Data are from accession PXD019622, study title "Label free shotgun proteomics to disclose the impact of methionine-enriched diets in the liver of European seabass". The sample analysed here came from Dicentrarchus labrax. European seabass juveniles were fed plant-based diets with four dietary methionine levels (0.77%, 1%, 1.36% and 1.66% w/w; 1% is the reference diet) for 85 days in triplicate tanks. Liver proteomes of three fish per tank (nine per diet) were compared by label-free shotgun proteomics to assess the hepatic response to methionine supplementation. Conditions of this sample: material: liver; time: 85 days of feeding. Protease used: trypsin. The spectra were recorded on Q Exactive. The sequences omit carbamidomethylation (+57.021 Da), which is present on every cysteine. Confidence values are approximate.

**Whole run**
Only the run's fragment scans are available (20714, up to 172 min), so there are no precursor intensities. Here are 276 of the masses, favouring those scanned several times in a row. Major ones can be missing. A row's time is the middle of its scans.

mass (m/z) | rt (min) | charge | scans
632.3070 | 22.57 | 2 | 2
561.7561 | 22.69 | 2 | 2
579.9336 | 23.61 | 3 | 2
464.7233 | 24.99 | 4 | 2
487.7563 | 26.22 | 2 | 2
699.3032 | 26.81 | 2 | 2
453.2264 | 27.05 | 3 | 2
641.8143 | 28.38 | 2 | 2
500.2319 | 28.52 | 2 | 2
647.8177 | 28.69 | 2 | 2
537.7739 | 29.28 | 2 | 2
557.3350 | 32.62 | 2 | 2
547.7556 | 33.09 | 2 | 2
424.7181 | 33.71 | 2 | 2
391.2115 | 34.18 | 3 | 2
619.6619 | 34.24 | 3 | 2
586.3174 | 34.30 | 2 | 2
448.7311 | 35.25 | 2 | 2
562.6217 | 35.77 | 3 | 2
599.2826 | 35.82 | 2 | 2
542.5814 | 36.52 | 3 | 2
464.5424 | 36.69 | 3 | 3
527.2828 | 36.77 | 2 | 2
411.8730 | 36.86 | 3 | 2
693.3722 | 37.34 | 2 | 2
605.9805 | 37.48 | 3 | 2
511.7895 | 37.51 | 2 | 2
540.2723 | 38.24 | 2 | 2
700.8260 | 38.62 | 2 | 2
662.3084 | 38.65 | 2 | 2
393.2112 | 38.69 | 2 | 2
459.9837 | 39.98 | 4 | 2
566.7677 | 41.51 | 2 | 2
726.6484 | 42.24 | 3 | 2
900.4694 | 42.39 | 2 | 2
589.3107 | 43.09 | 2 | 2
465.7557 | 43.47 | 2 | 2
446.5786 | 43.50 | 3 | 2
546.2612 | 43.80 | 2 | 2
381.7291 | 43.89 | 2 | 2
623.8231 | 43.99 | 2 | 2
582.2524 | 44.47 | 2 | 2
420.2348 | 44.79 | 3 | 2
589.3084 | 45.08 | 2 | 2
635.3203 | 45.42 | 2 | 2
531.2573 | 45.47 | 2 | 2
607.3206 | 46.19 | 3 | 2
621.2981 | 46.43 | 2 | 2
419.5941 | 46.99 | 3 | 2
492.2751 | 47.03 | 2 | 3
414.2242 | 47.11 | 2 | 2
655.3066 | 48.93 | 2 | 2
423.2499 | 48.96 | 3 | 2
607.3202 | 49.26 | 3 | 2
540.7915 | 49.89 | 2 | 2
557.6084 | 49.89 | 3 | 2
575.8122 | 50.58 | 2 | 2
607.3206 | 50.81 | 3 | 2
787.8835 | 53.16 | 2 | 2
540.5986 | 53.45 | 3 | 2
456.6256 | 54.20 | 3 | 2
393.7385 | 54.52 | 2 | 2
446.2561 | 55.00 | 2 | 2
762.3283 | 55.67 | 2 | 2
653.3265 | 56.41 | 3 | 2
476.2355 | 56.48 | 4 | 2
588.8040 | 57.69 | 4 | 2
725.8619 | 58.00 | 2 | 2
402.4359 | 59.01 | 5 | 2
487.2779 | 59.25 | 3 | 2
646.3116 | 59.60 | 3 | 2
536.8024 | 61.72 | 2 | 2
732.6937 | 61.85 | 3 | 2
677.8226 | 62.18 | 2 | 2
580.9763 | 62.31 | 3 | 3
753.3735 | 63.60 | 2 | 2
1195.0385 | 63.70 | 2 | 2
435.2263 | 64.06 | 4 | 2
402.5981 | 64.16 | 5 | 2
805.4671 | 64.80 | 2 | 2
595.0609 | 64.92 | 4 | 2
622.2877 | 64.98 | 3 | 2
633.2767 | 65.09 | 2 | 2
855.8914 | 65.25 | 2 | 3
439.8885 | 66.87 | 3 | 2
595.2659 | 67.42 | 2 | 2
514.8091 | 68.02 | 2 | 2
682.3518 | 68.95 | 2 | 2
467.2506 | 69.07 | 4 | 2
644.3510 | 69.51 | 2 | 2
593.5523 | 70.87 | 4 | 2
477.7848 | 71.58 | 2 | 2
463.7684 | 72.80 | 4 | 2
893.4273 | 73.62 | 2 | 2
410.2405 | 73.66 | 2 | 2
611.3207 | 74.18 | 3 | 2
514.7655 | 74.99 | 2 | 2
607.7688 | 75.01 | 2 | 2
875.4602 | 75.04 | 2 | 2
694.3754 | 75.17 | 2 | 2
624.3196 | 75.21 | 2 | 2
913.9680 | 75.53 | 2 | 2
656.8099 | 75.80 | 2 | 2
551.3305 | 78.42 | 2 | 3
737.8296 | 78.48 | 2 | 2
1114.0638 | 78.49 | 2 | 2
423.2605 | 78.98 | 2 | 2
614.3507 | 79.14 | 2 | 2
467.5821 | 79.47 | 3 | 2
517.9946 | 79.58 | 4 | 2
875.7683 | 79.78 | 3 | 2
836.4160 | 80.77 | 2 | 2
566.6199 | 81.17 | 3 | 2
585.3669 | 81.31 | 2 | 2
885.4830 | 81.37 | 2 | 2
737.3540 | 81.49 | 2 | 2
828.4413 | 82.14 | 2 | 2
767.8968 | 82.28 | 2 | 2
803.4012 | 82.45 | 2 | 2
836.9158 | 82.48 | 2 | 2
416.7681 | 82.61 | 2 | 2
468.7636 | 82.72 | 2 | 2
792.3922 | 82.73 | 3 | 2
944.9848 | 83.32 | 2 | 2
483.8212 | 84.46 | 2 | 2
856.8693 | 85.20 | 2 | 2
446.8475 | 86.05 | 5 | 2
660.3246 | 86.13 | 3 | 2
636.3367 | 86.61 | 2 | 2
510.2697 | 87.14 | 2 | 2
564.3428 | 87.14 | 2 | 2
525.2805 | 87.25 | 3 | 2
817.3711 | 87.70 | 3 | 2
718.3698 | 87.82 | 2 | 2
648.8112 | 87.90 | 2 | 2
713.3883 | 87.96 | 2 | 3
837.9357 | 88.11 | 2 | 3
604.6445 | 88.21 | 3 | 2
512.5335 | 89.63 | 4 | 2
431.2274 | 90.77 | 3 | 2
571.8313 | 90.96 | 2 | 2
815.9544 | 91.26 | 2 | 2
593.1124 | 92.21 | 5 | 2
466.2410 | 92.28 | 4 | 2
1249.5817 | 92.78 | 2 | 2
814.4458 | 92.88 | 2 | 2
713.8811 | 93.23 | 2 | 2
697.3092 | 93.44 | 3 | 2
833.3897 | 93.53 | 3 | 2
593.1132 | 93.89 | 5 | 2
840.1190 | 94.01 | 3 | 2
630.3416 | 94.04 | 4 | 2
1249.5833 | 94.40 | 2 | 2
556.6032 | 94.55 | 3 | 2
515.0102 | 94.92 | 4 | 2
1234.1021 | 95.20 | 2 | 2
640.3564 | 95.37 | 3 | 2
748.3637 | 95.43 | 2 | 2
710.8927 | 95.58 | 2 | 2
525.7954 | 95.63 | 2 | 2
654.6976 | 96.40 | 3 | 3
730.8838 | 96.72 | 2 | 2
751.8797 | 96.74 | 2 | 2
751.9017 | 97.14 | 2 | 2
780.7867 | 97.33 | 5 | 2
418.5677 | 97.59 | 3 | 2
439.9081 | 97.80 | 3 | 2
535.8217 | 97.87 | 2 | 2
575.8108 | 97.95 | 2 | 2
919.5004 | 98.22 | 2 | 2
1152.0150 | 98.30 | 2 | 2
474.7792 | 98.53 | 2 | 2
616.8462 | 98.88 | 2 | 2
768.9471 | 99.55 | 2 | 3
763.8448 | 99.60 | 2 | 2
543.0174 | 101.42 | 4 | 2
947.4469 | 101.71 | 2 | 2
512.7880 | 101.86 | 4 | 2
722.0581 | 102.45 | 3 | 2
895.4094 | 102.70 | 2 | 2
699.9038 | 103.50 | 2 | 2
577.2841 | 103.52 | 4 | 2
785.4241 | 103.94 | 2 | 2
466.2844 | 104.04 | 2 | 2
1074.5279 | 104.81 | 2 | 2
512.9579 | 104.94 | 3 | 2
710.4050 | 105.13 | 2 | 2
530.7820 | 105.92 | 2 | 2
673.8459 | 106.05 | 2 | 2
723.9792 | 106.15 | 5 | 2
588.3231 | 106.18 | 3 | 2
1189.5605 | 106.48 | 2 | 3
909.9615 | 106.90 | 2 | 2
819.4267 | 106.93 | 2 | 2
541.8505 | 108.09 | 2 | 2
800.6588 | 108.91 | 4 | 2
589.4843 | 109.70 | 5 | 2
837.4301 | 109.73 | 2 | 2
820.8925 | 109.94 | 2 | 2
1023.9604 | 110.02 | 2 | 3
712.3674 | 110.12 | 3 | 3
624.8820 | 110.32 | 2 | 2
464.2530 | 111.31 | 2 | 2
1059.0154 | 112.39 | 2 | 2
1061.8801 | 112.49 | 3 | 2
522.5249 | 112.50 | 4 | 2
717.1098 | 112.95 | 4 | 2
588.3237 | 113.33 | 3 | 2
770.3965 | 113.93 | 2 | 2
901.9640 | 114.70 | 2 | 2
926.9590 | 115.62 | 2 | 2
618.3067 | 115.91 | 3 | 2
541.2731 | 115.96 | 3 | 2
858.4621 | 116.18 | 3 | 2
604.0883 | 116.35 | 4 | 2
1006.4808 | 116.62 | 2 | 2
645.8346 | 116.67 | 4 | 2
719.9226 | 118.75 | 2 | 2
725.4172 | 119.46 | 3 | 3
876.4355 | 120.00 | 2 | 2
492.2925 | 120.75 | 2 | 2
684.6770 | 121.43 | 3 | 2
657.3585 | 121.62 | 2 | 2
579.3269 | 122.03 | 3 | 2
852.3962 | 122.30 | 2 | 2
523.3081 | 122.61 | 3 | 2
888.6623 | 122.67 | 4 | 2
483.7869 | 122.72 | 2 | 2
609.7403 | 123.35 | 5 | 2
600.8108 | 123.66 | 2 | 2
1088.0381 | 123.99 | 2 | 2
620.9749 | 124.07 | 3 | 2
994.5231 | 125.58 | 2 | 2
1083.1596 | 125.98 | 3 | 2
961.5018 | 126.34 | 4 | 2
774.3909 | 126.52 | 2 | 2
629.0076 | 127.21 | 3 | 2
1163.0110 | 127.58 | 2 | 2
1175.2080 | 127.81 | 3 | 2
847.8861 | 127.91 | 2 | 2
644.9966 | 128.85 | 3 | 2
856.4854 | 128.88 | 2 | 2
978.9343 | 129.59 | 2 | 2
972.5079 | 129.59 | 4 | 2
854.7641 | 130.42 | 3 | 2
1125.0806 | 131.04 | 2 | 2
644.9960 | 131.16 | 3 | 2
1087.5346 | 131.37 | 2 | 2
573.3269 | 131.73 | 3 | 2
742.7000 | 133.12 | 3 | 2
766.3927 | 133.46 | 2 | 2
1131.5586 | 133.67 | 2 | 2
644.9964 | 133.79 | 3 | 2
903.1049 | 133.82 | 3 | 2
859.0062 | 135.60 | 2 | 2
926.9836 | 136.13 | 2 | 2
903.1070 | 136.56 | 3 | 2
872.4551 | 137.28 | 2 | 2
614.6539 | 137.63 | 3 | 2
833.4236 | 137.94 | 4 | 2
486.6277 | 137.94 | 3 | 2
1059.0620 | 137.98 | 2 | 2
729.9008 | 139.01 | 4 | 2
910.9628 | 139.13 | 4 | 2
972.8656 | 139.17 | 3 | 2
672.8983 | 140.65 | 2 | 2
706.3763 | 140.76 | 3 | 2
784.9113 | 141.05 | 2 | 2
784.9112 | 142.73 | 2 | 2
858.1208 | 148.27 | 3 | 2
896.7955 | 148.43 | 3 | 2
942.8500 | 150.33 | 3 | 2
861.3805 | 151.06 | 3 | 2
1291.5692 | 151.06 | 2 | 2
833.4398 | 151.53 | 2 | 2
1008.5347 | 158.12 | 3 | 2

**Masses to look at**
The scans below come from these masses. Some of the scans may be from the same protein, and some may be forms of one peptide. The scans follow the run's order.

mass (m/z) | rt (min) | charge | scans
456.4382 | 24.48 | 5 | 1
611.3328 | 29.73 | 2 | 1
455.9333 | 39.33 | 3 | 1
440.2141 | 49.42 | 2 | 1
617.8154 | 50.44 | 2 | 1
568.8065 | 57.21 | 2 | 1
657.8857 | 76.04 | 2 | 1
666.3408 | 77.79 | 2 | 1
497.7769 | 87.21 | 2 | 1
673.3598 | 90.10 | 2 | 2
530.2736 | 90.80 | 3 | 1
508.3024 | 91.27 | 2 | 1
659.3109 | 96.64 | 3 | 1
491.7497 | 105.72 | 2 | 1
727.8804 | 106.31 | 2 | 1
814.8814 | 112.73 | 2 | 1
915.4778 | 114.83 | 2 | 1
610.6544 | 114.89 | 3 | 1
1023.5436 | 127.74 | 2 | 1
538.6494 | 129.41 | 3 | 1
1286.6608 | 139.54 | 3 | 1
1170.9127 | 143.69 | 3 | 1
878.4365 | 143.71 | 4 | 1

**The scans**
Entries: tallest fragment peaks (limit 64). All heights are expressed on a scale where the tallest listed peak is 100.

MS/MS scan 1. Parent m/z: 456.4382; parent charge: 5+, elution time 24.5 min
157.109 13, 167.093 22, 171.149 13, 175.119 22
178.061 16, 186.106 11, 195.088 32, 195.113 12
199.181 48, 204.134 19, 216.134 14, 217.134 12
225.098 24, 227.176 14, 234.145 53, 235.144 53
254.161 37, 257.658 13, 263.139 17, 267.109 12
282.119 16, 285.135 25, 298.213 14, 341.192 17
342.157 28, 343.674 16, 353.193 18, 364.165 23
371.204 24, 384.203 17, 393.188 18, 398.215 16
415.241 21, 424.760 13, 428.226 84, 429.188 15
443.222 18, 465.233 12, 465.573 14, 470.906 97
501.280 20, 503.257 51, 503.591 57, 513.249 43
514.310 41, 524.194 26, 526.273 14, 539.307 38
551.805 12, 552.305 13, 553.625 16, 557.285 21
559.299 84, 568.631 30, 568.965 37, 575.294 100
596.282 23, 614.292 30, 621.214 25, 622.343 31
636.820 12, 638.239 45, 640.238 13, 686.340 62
Shortlist:
  RPSGQMRPDQTRPPVFGHSK, probability 99%
Annotated peaks: 575.294 y5; 470.906 b12+++; 428.226 y4; 503.591 b13+++ M+1; 234.145 y2; 503.257 b13+++; 513.249 b9++; 254.161 b2; 568.965 b15+++ M+1; 568.631 b15+++; 342.157 FGH internal; 371.204 y3; 557.285 y5-H2O; 353.193 y3-H2O; 341.192 b3; 398.215 b4; 282.119 GHS internal; 429.188 FGHS internal; 216.134 y2-H2O; 526.273 b5; 186.106 y3++
Likely interfering peptide: VFHETLNCCGK, charge 3, m/z 455.54; its peaks: 204.134 y2; 364.165 y3; 384.203 b3; 524.194 y4; 614.292 b5; 638.239 y5

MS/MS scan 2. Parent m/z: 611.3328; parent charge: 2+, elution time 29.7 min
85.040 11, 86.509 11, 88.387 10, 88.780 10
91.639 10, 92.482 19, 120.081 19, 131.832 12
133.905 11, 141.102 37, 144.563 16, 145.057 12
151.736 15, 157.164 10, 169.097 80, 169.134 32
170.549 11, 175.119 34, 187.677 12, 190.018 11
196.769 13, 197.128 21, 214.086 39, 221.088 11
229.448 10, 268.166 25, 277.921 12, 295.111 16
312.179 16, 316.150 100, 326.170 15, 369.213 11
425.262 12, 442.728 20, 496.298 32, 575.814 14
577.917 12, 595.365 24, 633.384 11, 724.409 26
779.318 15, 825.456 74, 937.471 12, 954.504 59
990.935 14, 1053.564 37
Shortlist:
  APVETEVAIHR, probability 99%
Annotated peaks: 169.097 b2; 825.456 y7; 954.504 y8; 1053.564 y9; 141.102 a2; 175.119 y1; 496.298 y4; 169.134 PV-CO internal; 724.409 y6; 268.166 b3; 595.365 y5; 197.128 PV internal; 312.179 y2; 326.170 PVE internal; 575.814 y10++; 425.262 y3; 937.471 y8-NH3

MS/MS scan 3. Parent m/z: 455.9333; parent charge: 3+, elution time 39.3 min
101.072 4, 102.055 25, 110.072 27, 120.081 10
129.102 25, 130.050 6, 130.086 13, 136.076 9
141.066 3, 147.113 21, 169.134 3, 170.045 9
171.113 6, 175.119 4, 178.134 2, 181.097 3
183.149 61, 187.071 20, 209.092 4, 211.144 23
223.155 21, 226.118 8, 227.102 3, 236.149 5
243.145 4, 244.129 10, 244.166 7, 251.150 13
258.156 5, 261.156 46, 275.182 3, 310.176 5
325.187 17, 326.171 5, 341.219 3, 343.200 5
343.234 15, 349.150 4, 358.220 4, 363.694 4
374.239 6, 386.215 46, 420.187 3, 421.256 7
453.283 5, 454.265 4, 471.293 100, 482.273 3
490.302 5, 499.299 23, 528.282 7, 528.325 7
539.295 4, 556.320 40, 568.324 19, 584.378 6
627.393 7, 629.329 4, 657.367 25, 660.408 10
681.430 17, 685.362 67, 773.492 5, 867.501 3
Shortlist:
  RTQLGEPIPINK, probability 99%
Annotated peaks: 471.293 y4; 685.362 b6; 183.149 PI-CO internal; 261.156 y2; 386.215 b3; 556.320 b5; 657.367 a6; 102.055 Imm-E; 129.102 y1-H2O; 211.144 PI internal; 499.299 b4; 147.113 y1; 187.071 GE internal; 325.187 PIN internal; 681.430 y6; 130.086 y1-NH3; 244.129 y2-NH3; 528.325 a5; 374.239 y3; 171.113 LG internal; 584.378 y5; 343.200 TQL internal; 236.149 y4++; 258.156 b2; 453.283 y4-H2O; 454.265 y4-NH3; 243.145 y2-H2O; 358.220 a3; 209.092 EP-H2O internal; 539.295 b5-NH3; 101.072 Imm-Q; 227.102 EP internal; 867.501 y8; 341.219 y6++; 482.273 b4-NH3
Likely interfering peptide: HIAVFPVK, charge 2, m/z 455.78; its peaks: 251.150 b2; 343.234 y3; 421.256 b4; 490.302 y4; 568.324 b5; 660.408 y6; 773.492 y7

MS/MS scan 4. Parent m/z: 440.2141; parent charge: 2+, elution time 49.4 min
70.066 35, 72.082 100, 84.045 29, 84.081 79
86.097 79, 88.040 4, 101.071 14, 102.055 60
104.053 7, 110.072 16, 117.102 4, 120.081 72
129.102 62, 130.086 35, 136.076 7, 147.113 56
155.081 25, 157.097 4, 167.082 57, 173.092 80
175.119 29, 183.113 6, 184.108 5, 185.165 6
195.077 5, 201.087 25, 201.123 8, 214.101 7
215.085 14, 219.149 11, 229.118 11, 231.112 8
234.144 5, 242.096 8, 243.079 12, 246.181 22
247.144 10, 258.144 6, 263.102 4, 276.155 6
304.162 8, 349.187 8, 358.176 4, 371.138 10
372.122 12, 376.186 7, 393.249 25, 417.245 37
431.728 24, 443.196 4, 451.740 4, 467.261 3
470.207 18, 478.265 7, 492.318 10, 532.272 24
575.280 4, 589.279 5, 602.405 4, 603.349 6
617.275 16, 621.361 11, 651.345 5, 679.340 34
Shortlist:
  AEFDLER, probability 98%
Annotated peaks: 173.092 a2; 86.097 Imm-L/I; 120.081 Imm-F; 102.055 Imm-E; 417.245 y3; 679.340 y5; 175.119 y1; 84.045 Imm-E-H2O; 201.087 b2; 532.272 y4; 304.162 y2; 376.186 FDL internal; 88.040 Imm-D

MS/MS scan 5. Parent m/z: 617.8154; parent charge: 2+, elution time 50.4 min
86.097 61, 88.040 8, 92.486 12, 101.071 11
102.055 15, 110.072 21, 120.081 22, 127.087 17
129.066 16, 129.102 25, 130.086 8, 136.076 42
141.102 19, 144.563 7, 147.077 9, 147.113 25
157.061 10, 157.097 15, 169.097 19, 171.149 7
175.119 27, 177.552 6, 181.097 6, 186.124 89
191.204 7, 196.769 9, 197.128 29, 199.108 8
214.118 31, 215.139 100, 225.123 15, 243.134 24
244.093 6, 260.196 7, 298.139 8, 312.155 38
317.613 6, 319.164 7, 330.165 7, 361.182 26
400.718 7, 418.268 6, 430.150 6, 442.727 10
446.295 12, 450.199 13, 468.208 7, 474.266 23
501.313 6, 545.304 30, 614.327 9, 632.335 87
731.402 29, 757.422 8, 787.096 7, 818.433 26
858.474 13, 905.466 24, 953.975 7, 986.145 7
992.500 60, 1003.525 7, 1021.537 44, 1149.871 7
Shortlist:
  ELSSSVSALGER, probability 99%
Annotated peaks: 215.139 a2; 632.335 y6; 86.097 Imm-L/I; 992.500 y10; 312.155 b3-H2O; 545.304 y5; 731.402 y7; 175.119 y1; 818.433 y8; 361.182 y3; 243.134 b2; 905.466 y9; 474.266 y4; 225.123 b2-H2O; 102.055 a1; 614.327 y6-H2O; 400.718 y8-H2O++; 330.165 b3

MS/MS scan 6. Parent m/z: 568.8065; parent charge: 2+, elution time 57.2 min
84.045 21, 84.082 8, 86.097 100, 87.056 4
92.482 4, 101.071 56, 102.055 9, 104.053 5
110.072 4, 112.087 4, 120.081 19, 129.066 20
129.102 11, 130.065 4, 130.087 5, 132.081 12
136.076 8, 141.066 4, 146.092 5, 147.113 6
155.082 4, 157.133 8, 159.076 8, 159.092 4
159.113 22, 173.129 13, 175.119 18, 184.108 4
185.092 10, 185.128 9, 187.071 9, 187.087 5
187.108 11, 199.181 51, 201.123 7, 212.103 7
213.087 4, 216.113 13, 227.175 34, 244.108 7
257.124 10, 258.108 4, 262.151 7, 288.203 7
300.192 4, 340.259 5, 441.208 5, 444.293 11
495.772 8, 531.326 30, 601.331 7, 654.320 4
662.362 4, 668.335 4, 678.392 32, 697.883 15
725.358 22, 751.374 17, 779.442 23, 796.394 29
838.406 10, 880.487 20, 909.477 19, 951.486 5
Shortlist:
  GAQTTFSGVLR, probability 99%
Annotated peaks: 86.097 Imm-L/I; 101.071 a2; 678.392 y6; 531.326 y5; 779.442 y7; 84.045 Imm-Q-NH3; 880.487 y8; 129.066 b2; 120.081 Imm-F; 175.119 y1; 444.293 y4; 257.124 b3; 495.772 y9-H2O++; 288.203 y2; 441.208 b5-H2O; 112.087 Imm-R-NH3
Likely interfering peptide: LIIAGTSAYAR, charge 2, m/z 568.33; its peaks: 227.175 b2; 340.259 b3; 668.335 y6; 725.358 y7; 796.394 y8; 909.477 y9

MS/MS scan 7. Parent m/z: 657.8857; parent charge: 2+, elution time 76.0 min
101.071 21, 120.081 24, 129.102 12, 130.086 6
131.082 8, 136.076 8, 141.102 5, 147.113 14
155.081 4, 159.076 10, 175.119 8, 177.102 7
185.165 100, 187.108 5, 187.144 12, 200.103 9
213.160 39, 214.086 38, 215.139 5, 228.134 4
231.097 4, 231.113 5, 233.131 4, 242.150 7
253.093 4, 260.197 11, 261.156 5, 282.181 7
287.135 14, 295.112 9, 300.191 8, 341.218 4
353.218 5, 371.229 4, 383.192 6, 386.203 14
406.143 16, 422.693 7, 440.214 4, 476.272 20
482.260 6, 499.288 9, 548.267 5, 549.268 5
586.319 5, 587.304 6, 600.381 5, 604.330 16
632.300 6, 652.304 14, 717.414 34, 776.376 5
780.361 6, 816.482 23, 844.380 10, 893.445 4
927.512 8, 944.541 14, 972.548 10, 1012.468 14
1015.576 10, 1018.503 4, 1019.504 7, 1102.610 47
Shortlist:
  IVSAQVLQSELK, probability 99%
Annotated peaks: 185.165 a2; 1102.610 y10; 213.160 b2; 717.414 y6; 816.482 y7; 101.071 Imm-Q; 476.272 y4; 604.330 y5; 147.113 y1; 944.541 y8; 287.135 SAQ internal; 386.203 VSAQ internal; 129.102 y1-H2O; 260.197 y2; 159.076 SA internal; 1015.576 y9; 200.103 AQ internal; 499.288 b5; 300.191 b3; 927.512 y8-NH3; 131.082 SA-CO internal; 282.181 b3-H2O; 242.150 LQ internal; 482.260 b5-NH3; 587.304 y5-NH3; 130.086 y1-NH3; 586.319 y5-H2O; 187.108 VS internal; 353.218 b4-H2O; 341.218 QVL internal; 371.229 b4; 228.134 QV internal

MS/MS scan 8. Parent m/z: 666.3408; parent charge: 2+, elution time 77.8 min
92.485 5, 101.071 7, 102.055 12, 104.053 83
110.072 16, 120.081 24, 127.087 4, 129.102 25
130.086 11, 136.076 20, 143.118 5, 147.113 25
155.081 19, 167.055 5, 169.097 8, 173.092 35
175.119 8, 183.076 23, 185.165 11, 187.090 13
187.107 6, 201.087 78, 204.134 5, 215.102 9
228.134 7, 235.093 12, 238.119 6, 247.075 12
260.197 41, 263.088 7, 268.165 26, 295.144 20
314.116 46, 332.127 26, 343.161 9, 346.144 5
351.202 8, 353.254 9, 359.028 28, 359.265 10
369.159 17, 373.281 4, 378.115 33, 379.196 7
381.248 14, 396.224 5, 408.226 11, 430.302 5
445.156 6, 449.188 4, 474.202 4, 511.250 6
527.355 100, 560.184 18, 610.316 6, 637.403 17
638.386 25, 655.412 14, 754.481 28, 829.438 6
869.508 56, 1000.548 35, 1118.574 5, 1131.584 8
Shortlist:
  EAMMDVQPAVLK, probability 99%
Annotated peaks: 527.355 y5; 104.053 Imm-M; 201.087 b2; 869.508 y8; 314.116 b3-H2O; 260.197 y2; 173.092 a2; 1000.548 y9; 378.115 MMD internal; 754.481 y7; 332.127 b3; 268.165 PAV internal; 147.113 y1; 638.386 y6-NH3; 129.102 y1-H2O; 183.076 b2-H2O; 560.184 b5-H2O; 655.412 y6; 381.248 PAVL internal; 235.093 MM-CO internal; 247.075 MD internal; 102.055 a1; 130.086 y1-NH3; 359.265 y3; 215.102 DV internal; 343.161 DVQ internal; 169.097 PA internal; 1131.584 y10; 263.088 MM internal; 228.134 VQ internal; 101.071 Imm-Q; 445.156 b4-H2O; 187.107 DV-CO internal; 346.144 MDV internal; 430.302 y4; 396.224 VQPA internal; 474.202 MDVQ internal

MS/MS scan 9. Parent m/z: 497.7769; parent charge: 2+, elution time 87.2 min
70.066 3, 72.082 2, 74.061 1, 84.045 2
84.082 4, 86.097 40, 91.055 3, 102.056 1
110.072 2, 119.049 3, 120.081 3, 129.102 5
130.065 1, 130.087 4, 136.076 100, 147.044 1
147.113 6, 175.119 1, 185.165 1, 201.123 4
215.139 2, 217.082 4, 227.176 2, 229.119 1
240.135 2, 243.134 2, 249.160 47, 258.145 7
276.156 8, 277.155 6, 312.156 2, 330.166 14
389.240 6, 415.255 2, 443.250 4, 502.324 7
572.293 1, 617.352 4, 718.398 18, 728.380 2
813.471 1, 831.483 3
Shortlist:
  YLTDLLEK, probability 99%
Annotated peaks: 136.076 Imm-Y; 249.160 a2; 86.097 Imm-L/I; 718.398 y6; 330.166 LTD internal; 276.156 y2; 502.324 y4; 258.145 y2-H2O; 277.155 b2; 389.240 y3; 147.113 y1; 129.102 y1-H2O; 201.123 DL-CO internal; 217.082 TD internal; 84.082 Imm-K-NH3; 443.250 LTDL internal; 130.087 y1-NH3; 617.352 y5; 831.483 y7; 243.134 LE internal; 227.176 LL internal; 312.156 LTD-H2O internal; 84.045 Imm-E-H2O; 215.139 LT internal; 74.061 Imm-T; 229.119 DL internal; 102.056 Imm-E; 813.471 y7-H2O

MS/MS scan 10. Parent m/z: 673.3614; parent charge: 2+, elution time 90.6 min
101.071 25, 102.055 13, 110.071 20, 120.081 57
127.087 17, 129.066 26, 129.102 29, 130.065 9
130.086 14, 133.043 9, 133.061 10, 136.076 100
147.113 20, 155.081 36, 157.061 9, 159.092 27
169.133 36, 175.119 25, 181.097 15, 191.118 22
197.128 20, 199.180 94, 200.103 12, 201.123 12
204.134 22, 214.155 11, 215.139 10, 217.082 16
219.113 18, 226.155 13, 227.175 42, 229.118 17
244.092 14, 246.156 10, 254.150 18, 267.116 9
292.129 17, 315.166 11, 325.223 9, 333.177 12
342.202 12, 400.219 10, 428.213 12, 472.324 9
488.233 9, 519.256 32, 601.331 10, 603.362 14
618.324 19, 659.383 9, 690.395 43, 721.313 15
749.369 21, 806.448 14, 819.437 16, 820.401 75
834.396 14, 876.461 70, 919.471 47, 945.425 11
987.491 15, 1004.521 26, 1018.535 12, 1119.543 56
Shortlist:
  LLDQGESMLLAR, probability 99%
Annotated peaks: 199.180 a2; 876.461 y8; 1119.543 y10; 690.395 y6; 227.175 b2; 1004.521 y9; 175.119 y1; 101.071 Imm-Q; 819.437 y7; 987.491 b9; 603.362 y5; 102.055 Imm-E; 342.202 b3; 246.156 y2; 472.324 y4

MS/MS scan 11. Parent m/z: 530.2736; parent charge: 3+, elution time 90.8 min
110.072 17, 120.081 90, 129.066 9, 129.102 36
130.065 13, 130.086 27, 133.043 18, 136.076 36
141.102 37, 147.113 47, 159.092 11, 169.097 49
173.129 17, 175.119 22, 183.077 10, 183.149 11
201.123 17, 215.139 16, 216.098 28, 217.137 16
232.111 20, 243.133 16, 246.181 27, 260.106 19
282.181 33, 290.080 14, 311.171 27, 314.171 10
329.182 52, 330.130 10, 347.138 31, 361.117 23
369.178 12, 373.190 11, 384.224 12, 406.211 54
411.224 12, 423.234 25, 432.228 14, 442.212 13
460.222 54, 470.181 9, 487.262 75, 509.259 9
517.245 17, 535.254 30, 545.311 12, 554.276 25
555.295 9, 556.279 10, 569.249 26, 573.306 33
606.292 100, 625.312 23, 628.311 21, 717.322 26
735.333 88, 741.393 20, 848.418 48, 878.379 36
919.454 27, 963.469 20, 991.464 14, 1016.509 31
Shortlist:
  LSQMIPALEAECVK, probability 99%
Annotated peaks: 606.292 y5; 735.333 y6; 406.211 y3; 460.222 b4; 329.182 b3; 169.097 PA internal; 848.418 y7; 147.113 y1; 141.102 PA-CO internal; 129.102 y1-H2O; 573.306 b5; 282.181 IPA internal; 347.138 SQM internal; 1016.509 y9; 535.254 y4; 216.098 SQ internal; 130.086 y1-NH3; 919.454 y8; 311.171 b3-H2O; 246.181 y2; 717.322 y6-H2O; 361.117 AEC internal; 232.111 QM-CO internal; 741.393 b7; 260.106 QM internal; 133.043 Imm-C(cam); 173.129 a2; 201.123 b2; 517.245 y4-H2O; 243.133 LE internal; 215.139 LE-CO internal; 432.228 a4; 290.080 EC internal; 442.212 b4-H2O; 545.311 a5; 411.224 PALE internal; 373.190 QMI internal; 330.130 EAE internal; 556.279 b5-NH3; 314.171 ALE internal; 555.295 b5-H2O

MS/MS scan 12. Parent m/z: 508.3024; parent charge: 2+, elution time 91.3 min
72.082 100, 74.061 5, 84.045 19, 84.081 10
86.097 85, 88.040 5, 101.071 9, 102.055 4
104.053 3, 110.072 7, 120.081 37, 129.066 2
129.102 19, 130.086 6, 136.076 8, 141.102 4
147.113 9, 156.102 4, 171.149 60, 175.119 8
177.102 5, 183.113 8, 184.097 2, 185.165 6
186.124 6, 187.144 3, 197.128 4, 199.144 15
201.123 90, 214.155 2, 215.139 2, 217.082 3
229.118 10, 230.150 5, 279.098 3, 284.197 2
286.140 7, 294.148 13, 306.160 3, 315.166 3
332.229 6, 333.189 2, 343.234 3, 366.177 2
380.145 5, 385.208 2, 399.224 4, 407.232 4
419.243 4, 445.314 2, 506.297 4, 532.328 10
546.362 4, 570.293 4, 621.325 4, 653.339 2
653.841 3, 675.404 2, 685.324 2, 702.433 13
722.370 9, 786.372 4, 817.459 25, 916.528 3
Shortlist:
  VVDGLLIMR, probability 99%
Annotated peaks: 72.082 Imm-V; 86.097 Imm-L/I; 171.149 a2; 817.459 y7; 199.144 b2; 702.433 y6; 532.328 y4; 175.119 y1; 286.140 DGL internal; 88.040 Imm-D; 419.243 y3; 399.224 DGLL internal; 104.053 Imm-M; 916.528 y8; 306.160 y2; 385.208 VDGL internal; 284.197 GLL internal

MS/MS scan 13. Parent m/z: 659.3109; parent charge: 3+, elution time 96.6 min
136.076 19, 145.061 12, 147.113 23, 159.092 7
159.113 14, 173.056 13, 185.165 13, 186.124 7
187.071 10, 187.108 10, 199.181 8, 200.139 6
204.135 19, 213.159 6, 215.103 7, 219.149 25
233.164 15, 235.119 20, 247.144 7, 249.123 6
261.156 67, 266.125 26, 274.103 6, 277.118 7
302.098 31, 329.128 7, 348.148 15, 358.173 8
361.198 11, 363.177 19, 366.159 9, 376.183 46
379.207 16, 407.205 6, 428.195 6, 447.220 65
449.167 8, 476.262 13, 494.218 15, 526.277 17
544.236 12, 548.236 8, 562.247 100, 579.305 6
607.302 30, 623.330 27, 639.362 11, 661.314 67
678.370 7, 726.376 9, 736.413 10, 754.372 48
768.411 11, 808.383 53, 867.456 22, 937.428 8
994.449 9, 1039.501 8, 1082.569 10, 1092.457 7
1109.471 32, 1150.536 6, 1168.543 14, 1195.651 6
Shortlist: no peptide assigned

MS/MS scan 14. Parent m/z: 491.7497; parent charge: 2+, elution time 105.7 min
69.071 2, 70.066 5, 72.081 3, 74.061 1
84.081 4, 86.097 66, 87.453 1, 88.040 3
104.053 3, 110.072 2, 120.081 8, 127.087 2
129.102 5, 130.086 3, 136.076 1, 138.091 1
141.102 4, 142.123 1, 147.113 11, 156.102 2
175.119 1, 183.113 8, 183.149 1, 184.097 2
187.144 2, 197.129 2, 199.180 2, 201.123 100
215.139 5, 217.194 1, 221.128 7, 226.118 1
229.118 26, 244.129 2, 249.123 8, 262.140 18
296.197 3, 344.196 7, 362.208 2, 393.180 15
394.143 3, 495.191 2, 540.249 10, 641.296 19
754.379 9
Shortlist:
  DLITFMDK, probability 99%
Annotated peaks: 201.123 a2; 86.097 Imm-L/I; 229.118 b2; 641.296 y5; 262.140 y2; 393.180 y3; 147.113 y1; 540.249 y4; 754.379 y6; 249.123 TF internal; 120.081 Imm-F; 344.196 ITF-H2O internal; 221.128 TF-CO internal; 129.102 y1-H2O; 215.139 IT internal; 84.081 Imm-K-NH3; 88.040 a1; 130.086 y1-NH3; 104.053 Imm-M; 394.143 FMD internal; 197.129 IT-H2O internal; 187.144 IT-CO internal; 495.191 TFMD internal; 244.129 y2-H2O; 362.208 ITF internal; 74.061 Imm-T

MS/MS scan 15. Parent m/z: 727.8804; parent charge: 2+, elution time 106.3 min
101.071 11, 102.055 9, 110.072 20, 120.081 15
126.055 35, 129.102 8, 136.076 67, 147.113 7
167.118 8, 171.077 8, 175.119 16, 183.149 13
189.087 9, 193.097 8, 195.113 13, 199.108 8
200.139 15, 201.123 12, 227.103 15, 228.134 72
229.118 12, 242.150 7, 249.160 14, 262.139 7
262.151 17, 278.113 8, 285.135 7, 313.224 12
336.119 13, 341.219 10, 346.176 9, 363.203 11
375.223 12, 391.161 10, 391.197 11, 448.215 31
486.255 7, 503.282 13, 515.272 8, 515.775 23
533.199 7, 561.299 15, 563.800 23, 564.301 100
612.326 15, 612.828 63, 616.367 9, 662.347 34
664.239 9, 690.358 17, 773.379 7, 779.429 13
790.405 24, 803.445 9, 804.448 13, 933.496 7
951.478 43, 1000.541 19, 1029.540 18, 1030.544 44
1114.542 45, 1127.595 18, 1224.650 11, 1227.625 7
Shortlist:
  GGIIYGDYLQLDK, probability 99%
Annotated peaks: 228.134 b3; 136.076 Imm-Y; 1114.542 y9; 951.478 y8; 662.347 y11-NH3++; 690.358 y12-H2O++; 561.299 b6; 200.139 a3; 779.429 y6; 503.282 y4; 336.119 YGD internal; 313.224 a4; 375.223 y3; 101.071 Imm-Q; 341.219 b4; 616.367 y5; 129.102 y1-H2O; 262.139 y2; 1227.625 y10; 147.113 y1; 486.255 y4-NH3

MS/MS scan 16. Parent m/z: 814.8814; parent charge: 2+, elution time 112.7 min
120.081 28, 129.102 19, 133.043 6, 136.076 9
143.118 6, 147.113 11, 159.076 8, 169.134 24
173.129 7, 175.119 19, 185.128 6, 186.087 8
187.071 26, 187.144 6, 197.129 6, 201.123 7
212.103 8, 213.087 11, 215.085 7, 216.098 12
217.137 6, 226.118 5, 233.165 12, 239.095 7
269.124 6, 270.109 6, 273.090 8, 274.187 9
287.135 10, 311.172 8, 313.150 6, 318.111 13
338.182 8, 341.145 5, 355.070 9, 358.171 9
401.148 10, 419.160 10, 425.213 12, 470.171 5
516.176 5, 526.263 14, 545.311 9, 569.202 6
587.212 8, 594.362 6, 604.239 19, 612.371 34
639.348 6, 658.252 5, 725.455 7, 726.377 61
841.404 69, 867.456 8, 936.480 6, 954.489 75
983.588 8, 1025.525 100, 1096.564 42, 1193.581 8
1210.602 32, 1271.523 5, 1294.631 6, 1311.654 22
Shortlist:
  DAMTNAAIDSLTSYR, probability 99%
Annotated peaks: 1025.525 y9; 954.489 y8; 841.404 y7; 726.377 y6; 1096.564 y10; 1210.602 y11; 187.071 b2; 1311.654 y12; 175.119 y1; 604.239 b6; 526.263 y4; 318.111 b3; 425.213 y3; 216.098 TN internal; 401.148 b4-H2O; 287.135 TNA internal; 419.160 b4; 136.076 Imm-Y; 358.171 TNAA internal; 338.182 y2; 1193.581 y11-NH3; 186.087 NA internal; 159.076 a2; 587.212 b6-NH3; 201.123 SL internal; 173.129 SL-CO internal; 185.128 AI internal; 936.480 y8-H2O; 1294.631 y12-NH3; 269.124 TNA-H2O internal; 639.348 y5; 658.252 b7-NH3; 516.176 b5-NH3

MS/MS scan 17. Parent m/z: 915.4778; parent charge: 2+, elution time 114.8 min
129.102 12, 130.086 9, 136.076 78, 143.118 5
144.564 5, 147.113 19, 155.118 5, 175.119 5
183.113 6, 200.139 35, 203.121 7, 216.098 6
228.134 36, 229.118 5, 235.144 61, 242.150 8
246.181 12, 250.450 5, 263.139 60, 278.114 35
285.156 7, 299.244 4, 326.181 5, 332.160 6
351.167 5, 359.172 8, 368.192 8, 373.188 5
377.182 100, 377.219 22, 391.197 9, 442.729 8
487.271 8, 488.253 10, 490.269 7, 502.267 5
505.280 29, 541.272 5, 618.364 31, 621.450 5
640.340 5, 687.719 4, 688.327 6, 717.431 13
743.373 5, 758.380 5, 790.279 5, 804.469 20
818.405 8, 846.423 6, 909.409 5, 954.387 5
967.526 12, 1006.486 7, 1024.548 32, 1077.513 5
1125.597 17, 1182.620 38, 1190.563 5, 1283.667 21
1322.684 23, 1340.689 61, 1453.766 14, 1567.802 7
Shortlist:
  VYNLGTGTGYSVLQMVK, probability 99%
Annotated peaks: 377.182 b3; 136.076 Imm-Y; 235.144 a2; 1340.689 y13; 263.139 b2; 1182.620 y11; 228.134 NL internal; 200.139 NL-CO internal; 278.114 YN internal; 1024.548 y9; 618.364 y5; 505.280 y4; 1322.684 y13-H2O; 377.219 y3; 1283.667 y12; 804.469 y7; 147.113 y1; 1125.597 y10; 1453.766 y14; 717.431 y6; 967.526 y8; 129.102 y1-H2O; 246.181 y2; 488.253 y4-NH3; 391.197 YNL internal; 130.086 y1-NH3; 242.150 LQ internal; 359.172 b3-H2O; 487.271 y4-H2O; 490.269 b4; 285.156 NLG internal; 1567.802 y15; 688.327 b7-NH3; 216.098 GTG internal; 373.188 LQM internal

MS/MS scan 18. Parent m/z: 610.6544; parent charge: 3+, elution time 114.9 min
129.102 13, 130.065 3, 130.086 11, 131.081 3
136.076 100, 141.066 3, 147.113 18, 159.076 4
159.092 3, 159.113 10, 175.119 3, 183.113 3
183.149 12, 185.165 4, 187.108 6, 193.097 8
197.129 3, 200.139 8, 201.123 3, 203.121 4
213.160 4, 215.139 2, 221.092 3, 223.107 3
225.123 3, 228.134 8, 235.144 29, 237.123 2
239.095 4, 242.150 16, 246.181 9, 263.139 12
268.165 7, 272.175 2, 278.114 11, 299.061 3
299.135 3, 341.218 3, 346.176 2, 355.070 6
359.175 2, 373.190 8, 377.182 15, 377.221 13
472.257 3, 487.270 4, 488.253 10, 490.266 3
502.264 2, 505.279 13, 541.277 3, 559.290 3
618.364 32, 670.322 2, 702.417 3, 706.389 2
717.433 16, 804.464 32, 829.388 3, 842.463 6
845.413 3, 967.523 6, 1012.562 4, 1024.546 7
Same neutral mass as scan 17, in a different charge state and at about the same time. The peaks in common include scan 17's y2, y3, y4, y5, y6, y7, y8 and y9.
Shortlist:
  VYNLGTGTGYSVLQMVK, probability 99%
Annotated peaks: 136.076 Imm-Y; 618.364 y5; 804.464 y7; 235.144 a2; 147.113 y1; 242.150 LQ internal; 717.433 y6; 377.182 b3; 505.279 y4; 129.102 y1-H2O; 377.221 y3; 263.139 b2; 130.086 y1-NH3; 278.114 YN internal; 159.113 SV-CO internal; 488.253 y4-NH3; 246.181 y2; 228.134 NL internal; 373.190 LQM internal; 193.097 GY-CO internal; 200.139 NL-CO internal; 1024.546 y9; 187.108 SV internal; 967.523 y8; 185.165 VL-CO internal; 213.160 VL internal; 487.270 y4-H2O; 159.076 GT internal; 472.257 b4-H2O; 845.413 b9-H2O; 341.218 VLQ internal; 131.081 GT-CO internal; 141.066 GT-H2O internal; 221.092 GY internal; 490.266 b4; 359.175 b3-H2O

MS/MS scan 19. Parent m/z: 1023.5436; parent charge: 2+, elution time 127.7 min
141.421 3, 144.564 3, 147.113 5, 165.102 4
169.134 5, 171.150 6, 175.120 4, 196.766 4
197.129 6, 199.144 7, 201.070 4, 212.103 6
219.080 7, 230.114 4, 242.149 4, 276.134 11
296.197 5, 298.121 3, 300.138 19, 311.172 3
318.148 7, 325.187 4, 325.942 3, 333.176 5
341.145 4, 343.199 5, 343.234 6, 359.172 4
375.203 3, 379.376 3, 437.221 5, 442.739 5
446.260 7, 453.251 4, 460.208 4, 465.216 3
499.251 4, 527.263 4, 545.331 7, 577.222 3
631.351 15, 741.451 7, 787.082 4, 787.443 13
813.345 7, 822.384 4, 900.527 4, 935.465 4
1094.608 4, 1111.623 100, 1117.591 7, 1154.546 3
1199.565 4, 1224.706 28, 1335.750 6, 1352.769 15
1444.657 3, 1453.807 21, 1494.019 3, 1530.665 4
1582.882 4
Shortlist:
  MSVFQTQLPNLGVGALQSR, probability 99%
Annotated peaks: 1111.623 y11; 1224.706 y12; 1453.807 y14; 300.138 b3-H2O; 1352.769 y13; 631.351 y6; 787.443 y8; 276.134 FQ internal; 318.148 b3; 219.080 b2; 212.103 PN internal; 1335.750 y13-NH3; 437.221 a4; 343.199 TQL internal; 230.114 QT internal; 201.070 b2-H2O; 325.187 LPN internal; 935.465 b8; 900.527 y9; 242.149 QL internal; 175.120 y1; 822.384 b7; 375.203 VFQ internal; 465.216 b4

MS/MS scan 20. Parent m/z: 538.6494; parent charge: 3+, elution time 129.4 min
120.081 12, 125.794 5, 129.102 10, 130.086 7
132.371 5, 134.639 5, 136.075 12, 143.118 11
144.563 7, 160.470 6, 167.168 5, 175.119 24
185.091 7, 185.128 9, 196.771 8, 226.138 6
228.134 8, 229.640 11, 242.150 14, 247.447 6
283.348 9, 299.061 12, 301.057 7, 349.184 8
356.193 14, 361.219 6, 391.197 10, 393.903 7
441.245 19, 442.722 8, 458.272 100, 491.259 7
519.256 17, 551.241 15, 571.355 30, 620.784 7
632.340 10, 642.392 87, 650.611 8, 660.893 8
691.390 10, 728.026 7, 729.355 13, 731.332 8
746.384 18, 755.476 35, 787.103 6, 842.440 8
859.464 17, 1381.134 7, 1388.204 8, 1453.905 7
Shortlist:
  LQNYINILALPSVR, probability 99%
Annotated peaks: 458.272 y4; 642.392 y6; 755.476 y7; 571.355 y5; 175.119 y1; 441.245 y4-NH3; 746.384 b6; 519.256 b4; 859.464 b7; 242.150 b2; 356.193 b3; 729.355 b6-NH3; 136.075 Imm-Y; 229.640 y4++; 391.197 NYI internal; 632.340 b5; 185.128 LA internal; 228.134 IN internal; 842.440 b7-NH3; 491.259 a4; 185.091 PS internal; 361.219 y3

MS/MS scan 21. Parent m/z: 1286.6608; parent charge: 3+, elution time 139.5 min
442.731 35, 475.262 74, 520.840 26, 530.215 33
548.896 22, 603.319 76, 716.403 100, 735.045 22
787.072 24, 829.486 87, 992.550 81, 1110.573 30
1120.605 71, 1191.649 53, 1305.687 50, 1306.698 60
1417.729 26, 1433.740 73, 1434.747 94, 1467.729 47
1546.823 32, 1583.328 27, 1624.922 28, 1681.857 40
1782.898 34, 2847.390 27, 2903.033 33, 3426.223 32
Shortlist:
  IDEPLEGSEDRIITITGTQDQIQNAQYLLQNSVR, probability 90%
Annotated peaks: 716.403 y6; 1434.747 y12 M+1; 829.486 y7; 992.550 y8; 603.319 y5; 475.262 y4; 1433.740 y12; 1120.605 y9; 1306.698 y11 M+1; 1191.649 y10; 1305.687 y11; 1467.729 b13; 1681.857 b15; 1782.898 b16; 1546.823 y13

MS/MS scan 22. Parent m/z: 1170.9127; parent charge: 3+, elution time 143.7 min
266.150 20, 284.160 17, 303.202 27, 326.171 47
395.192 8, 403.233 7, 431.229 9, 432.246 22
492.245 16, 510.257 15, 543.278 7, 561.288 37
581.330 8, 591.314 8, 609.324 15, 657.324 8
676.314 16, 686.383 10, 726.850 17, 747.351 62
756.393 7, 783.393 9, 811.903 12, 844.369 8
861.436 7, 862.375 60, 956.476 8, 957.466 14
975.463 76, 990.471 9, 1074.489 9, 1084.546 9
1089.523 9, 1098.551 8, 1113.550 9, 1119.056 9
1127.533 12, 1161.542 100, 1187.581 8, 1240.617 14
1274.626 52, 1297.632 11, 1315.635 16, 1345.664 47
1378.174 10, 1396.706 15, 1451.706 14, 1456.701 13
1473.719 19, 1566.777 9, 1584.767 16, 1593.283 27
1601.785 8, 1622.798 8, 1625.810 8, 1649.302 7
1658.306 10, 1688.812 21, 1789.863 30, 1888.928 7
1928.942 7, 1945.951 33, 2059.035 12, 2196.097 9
Shortlist:
  VPEPSVFSCALQHLGVTSQQALWLDADEEGVK, probability 99%
Annotated peaks: 1161.542 y10; 975.463 y9; 747.351 y7; 862.375 y8; 1274.626 y11; 1345.664 y12; 326.171 b3; 561.288 y5; 1945.951 y18; 1789.863 y16; 303.202 y3; 1593.283 y29++; 432.246 y4; 1688.812 y15; 266.150 PSV-H2O internal; 1473.719 y13; 284.160 PSV internal; 726.850 b13++; 676.314 y6; 492.245 b5-H2O; 1584.767 y14-NH3; 1315.635 b12; 609.324 b6; 510.257 b5; 1451.706 y26++; 1456.701 y13-NH3; 811.903 b15++; 2059.035 y19; 1297.632 b12-H2O; 1378.174 y25++; 783.393 b14++; 431.229 PSVF internal; 1119.056 b21++; 1074.489 b10; 2196.097 y20; 1622.798 b15; 1098.551 y20++; 1187.581 b11; 657.324 PEPSVF internal; 844.369 y8-H2O; 581.330 a6; 1601.785 y14; 591.314 b6-H2O; 756.393 b7; 1649.302 y30-NH3++; 861.436 b16++; 1888.928 y17; 543.278 y5-H2O

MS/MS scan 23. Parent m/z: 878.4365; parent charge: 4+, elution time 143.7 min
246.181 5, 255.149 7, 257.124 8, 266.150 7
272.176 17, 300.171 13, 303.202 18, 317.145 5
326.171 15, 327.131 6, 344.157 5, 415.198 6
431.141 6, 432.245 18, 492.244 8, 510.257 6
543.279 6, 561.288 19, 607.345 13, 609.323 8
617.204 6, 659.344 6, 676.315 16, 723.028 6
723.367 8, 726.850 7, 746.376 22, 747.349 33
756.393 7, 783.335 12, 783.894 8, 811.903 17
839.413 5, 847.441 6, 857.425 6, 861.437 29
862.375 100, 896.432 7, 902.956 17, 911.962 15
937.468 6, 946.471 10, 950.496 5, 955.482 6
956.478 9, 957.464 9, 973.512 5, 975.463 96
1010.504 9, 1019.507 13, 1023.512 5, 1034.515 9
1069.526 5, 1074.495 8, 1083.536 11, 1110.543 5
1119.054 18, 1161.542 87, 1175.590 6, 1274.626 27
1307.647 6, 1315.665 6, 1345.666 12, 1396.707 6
Same neutral mass as scan 22, at another charge and at about the same time. The peaks in common include scan 22's y5, y6, y7, y8, y9, y10, y11 and y12.
Shortlist:
  VPEPSVFSCALQHLGVTSQQALWLDADEEGVK, probability 99%
Annotated peaks: 862.375 y8; 975.463 y9; 1161.542 y10; 747.349 y7; 861.437 b16++; 1274.626 y11; 561.288 y5; 432.245 y4; 303.202 y3; 1119.054 b21++; 272.176 LW-CO internal; 902.956 b17-H2O++; 811.903 b15++; 676.315 y6; 911.962 b17++; 326.171 b3; 300.171 LW internal; 1019.507 b19++; 1345.666 y12; 1083.536 b20++; 946.471 b18-H2O++; 1010.504 b19-H2O++; 492.244 b5-H2O; 609.323 b6; 257.124 QQ internal; 1074.495 b10; 726.850 b13++; 756.393 b7; 415.198 WLD internal; 510.257 b5; 955.482 b18++; 543.279 y5-H2O; 431.141 DADE internal; 1175.590 b22++; 317.145 TSQ internal; 344.157 SQQ internal; 246.181 y2; 1110.543 b21-NH3++

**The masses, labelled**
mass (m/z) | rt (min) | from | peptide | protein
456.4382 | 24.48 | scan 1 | RPSGQMRPDQTRPPVFGHSK | fah
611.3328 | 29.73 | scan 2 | APVETEVAIHR | RPS20
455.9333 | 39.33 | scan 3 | RTQLGEPIPINK | fah
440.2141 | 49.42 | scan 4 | AEFDLER | zbtb8a
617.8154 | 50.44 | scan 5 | ELSSSVSALGER | macf1a
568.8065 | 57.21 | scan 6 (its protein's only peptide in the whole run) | GAQTTFSGVLR | dpt (rests on one peptide)
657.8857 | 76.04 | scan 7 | IVSAQVLQSELK | TDO2
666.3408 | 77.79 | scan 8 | EAMMDVQPAVLK | ephx2
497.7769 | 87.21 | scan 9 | YLTDLLEK | Ethanolamine-phosphate phospho-lyase (A0A8C4I5X6)
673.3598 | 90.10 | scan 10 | LLDQGESMLLAR | macf1a
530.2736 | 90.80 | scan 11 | LSQMIPALEAECVK | ephx2
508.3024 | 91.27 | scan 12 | VVDGLLIMR | ppih
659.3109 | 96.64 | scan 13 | no label | -
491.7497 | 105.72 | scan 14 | DLITFMDK | ephx2
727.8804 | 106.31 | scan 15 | GGIIYGDYLQLDK | TDO2
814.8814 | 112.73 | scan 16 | DAMTNAAIDSLTSYR | sec24a
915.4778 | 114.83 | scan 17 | VYNLGTGTGYSVLQMVK | zbtb8a
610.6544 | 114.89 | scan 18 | VYNLGTGTGYSVLQMVK | zbtb8a
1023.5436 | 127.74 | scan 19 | MSVFQTQLPNLGVGALQSR | sec24a
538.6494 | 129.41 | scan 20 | LQNYINILALPSVR | ppp1r21
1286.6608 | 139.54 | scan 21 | IDEPLEGSEDRIITITGTQDQIQNAQYLLQNSVR | hnrpkl
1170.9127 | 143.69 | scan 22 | VPEPSVFSCALQHLGVTSQQALWLDADEEGVK | ephx2
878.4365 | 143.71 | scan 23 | VPEPSVFSCALQHLGVTSQQALWLDADEEGVK | ephx2

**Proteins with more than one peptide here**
- Scans 1 and 3: 2 peptides of Fumarylacetoacetase (fah, A0A8C4E9U9). These scans cover residues 195-214 and 229-240 of its 438 residues.
- Scans 4, 17 and 18: 2 peptides of UDP-glucose 4-epimerase (zbtb8a, A0A8C4DCH4). These scans cover residues 274-290 and 330-336 of its 358 residues.
- Scans 5 and 10: 2 peptides of Microtubule-actin cross-linking factor 1 (macf1a, A0A8C4I9L4). These scans cover residues 4996-5007 and 6796-6807 of its 7858 residues.
- Scans 7 and 15: 2 peptides of Tryptophan 2,3-dioxygenase (TDO2, A0A8C4NWU7). These scans cover residues 38-62 of its 406 residues.
- Scans 8, 11, 14, 22 and 23: 4 peptides of AB hydrolase-1 domain-containing protein (ephx2, A0A8C4DTQ7). These scans cover residues 59-72, 96-107, 160-191 and 315-322 of its 561 residues.
- Scans 16 and 19: 2 peptides of SEC24 homolog A, COPII coat complex component (sec24a, A0A8C4GNT7). These scans cover residues 713-731 and 945-959 of its 1173 residues.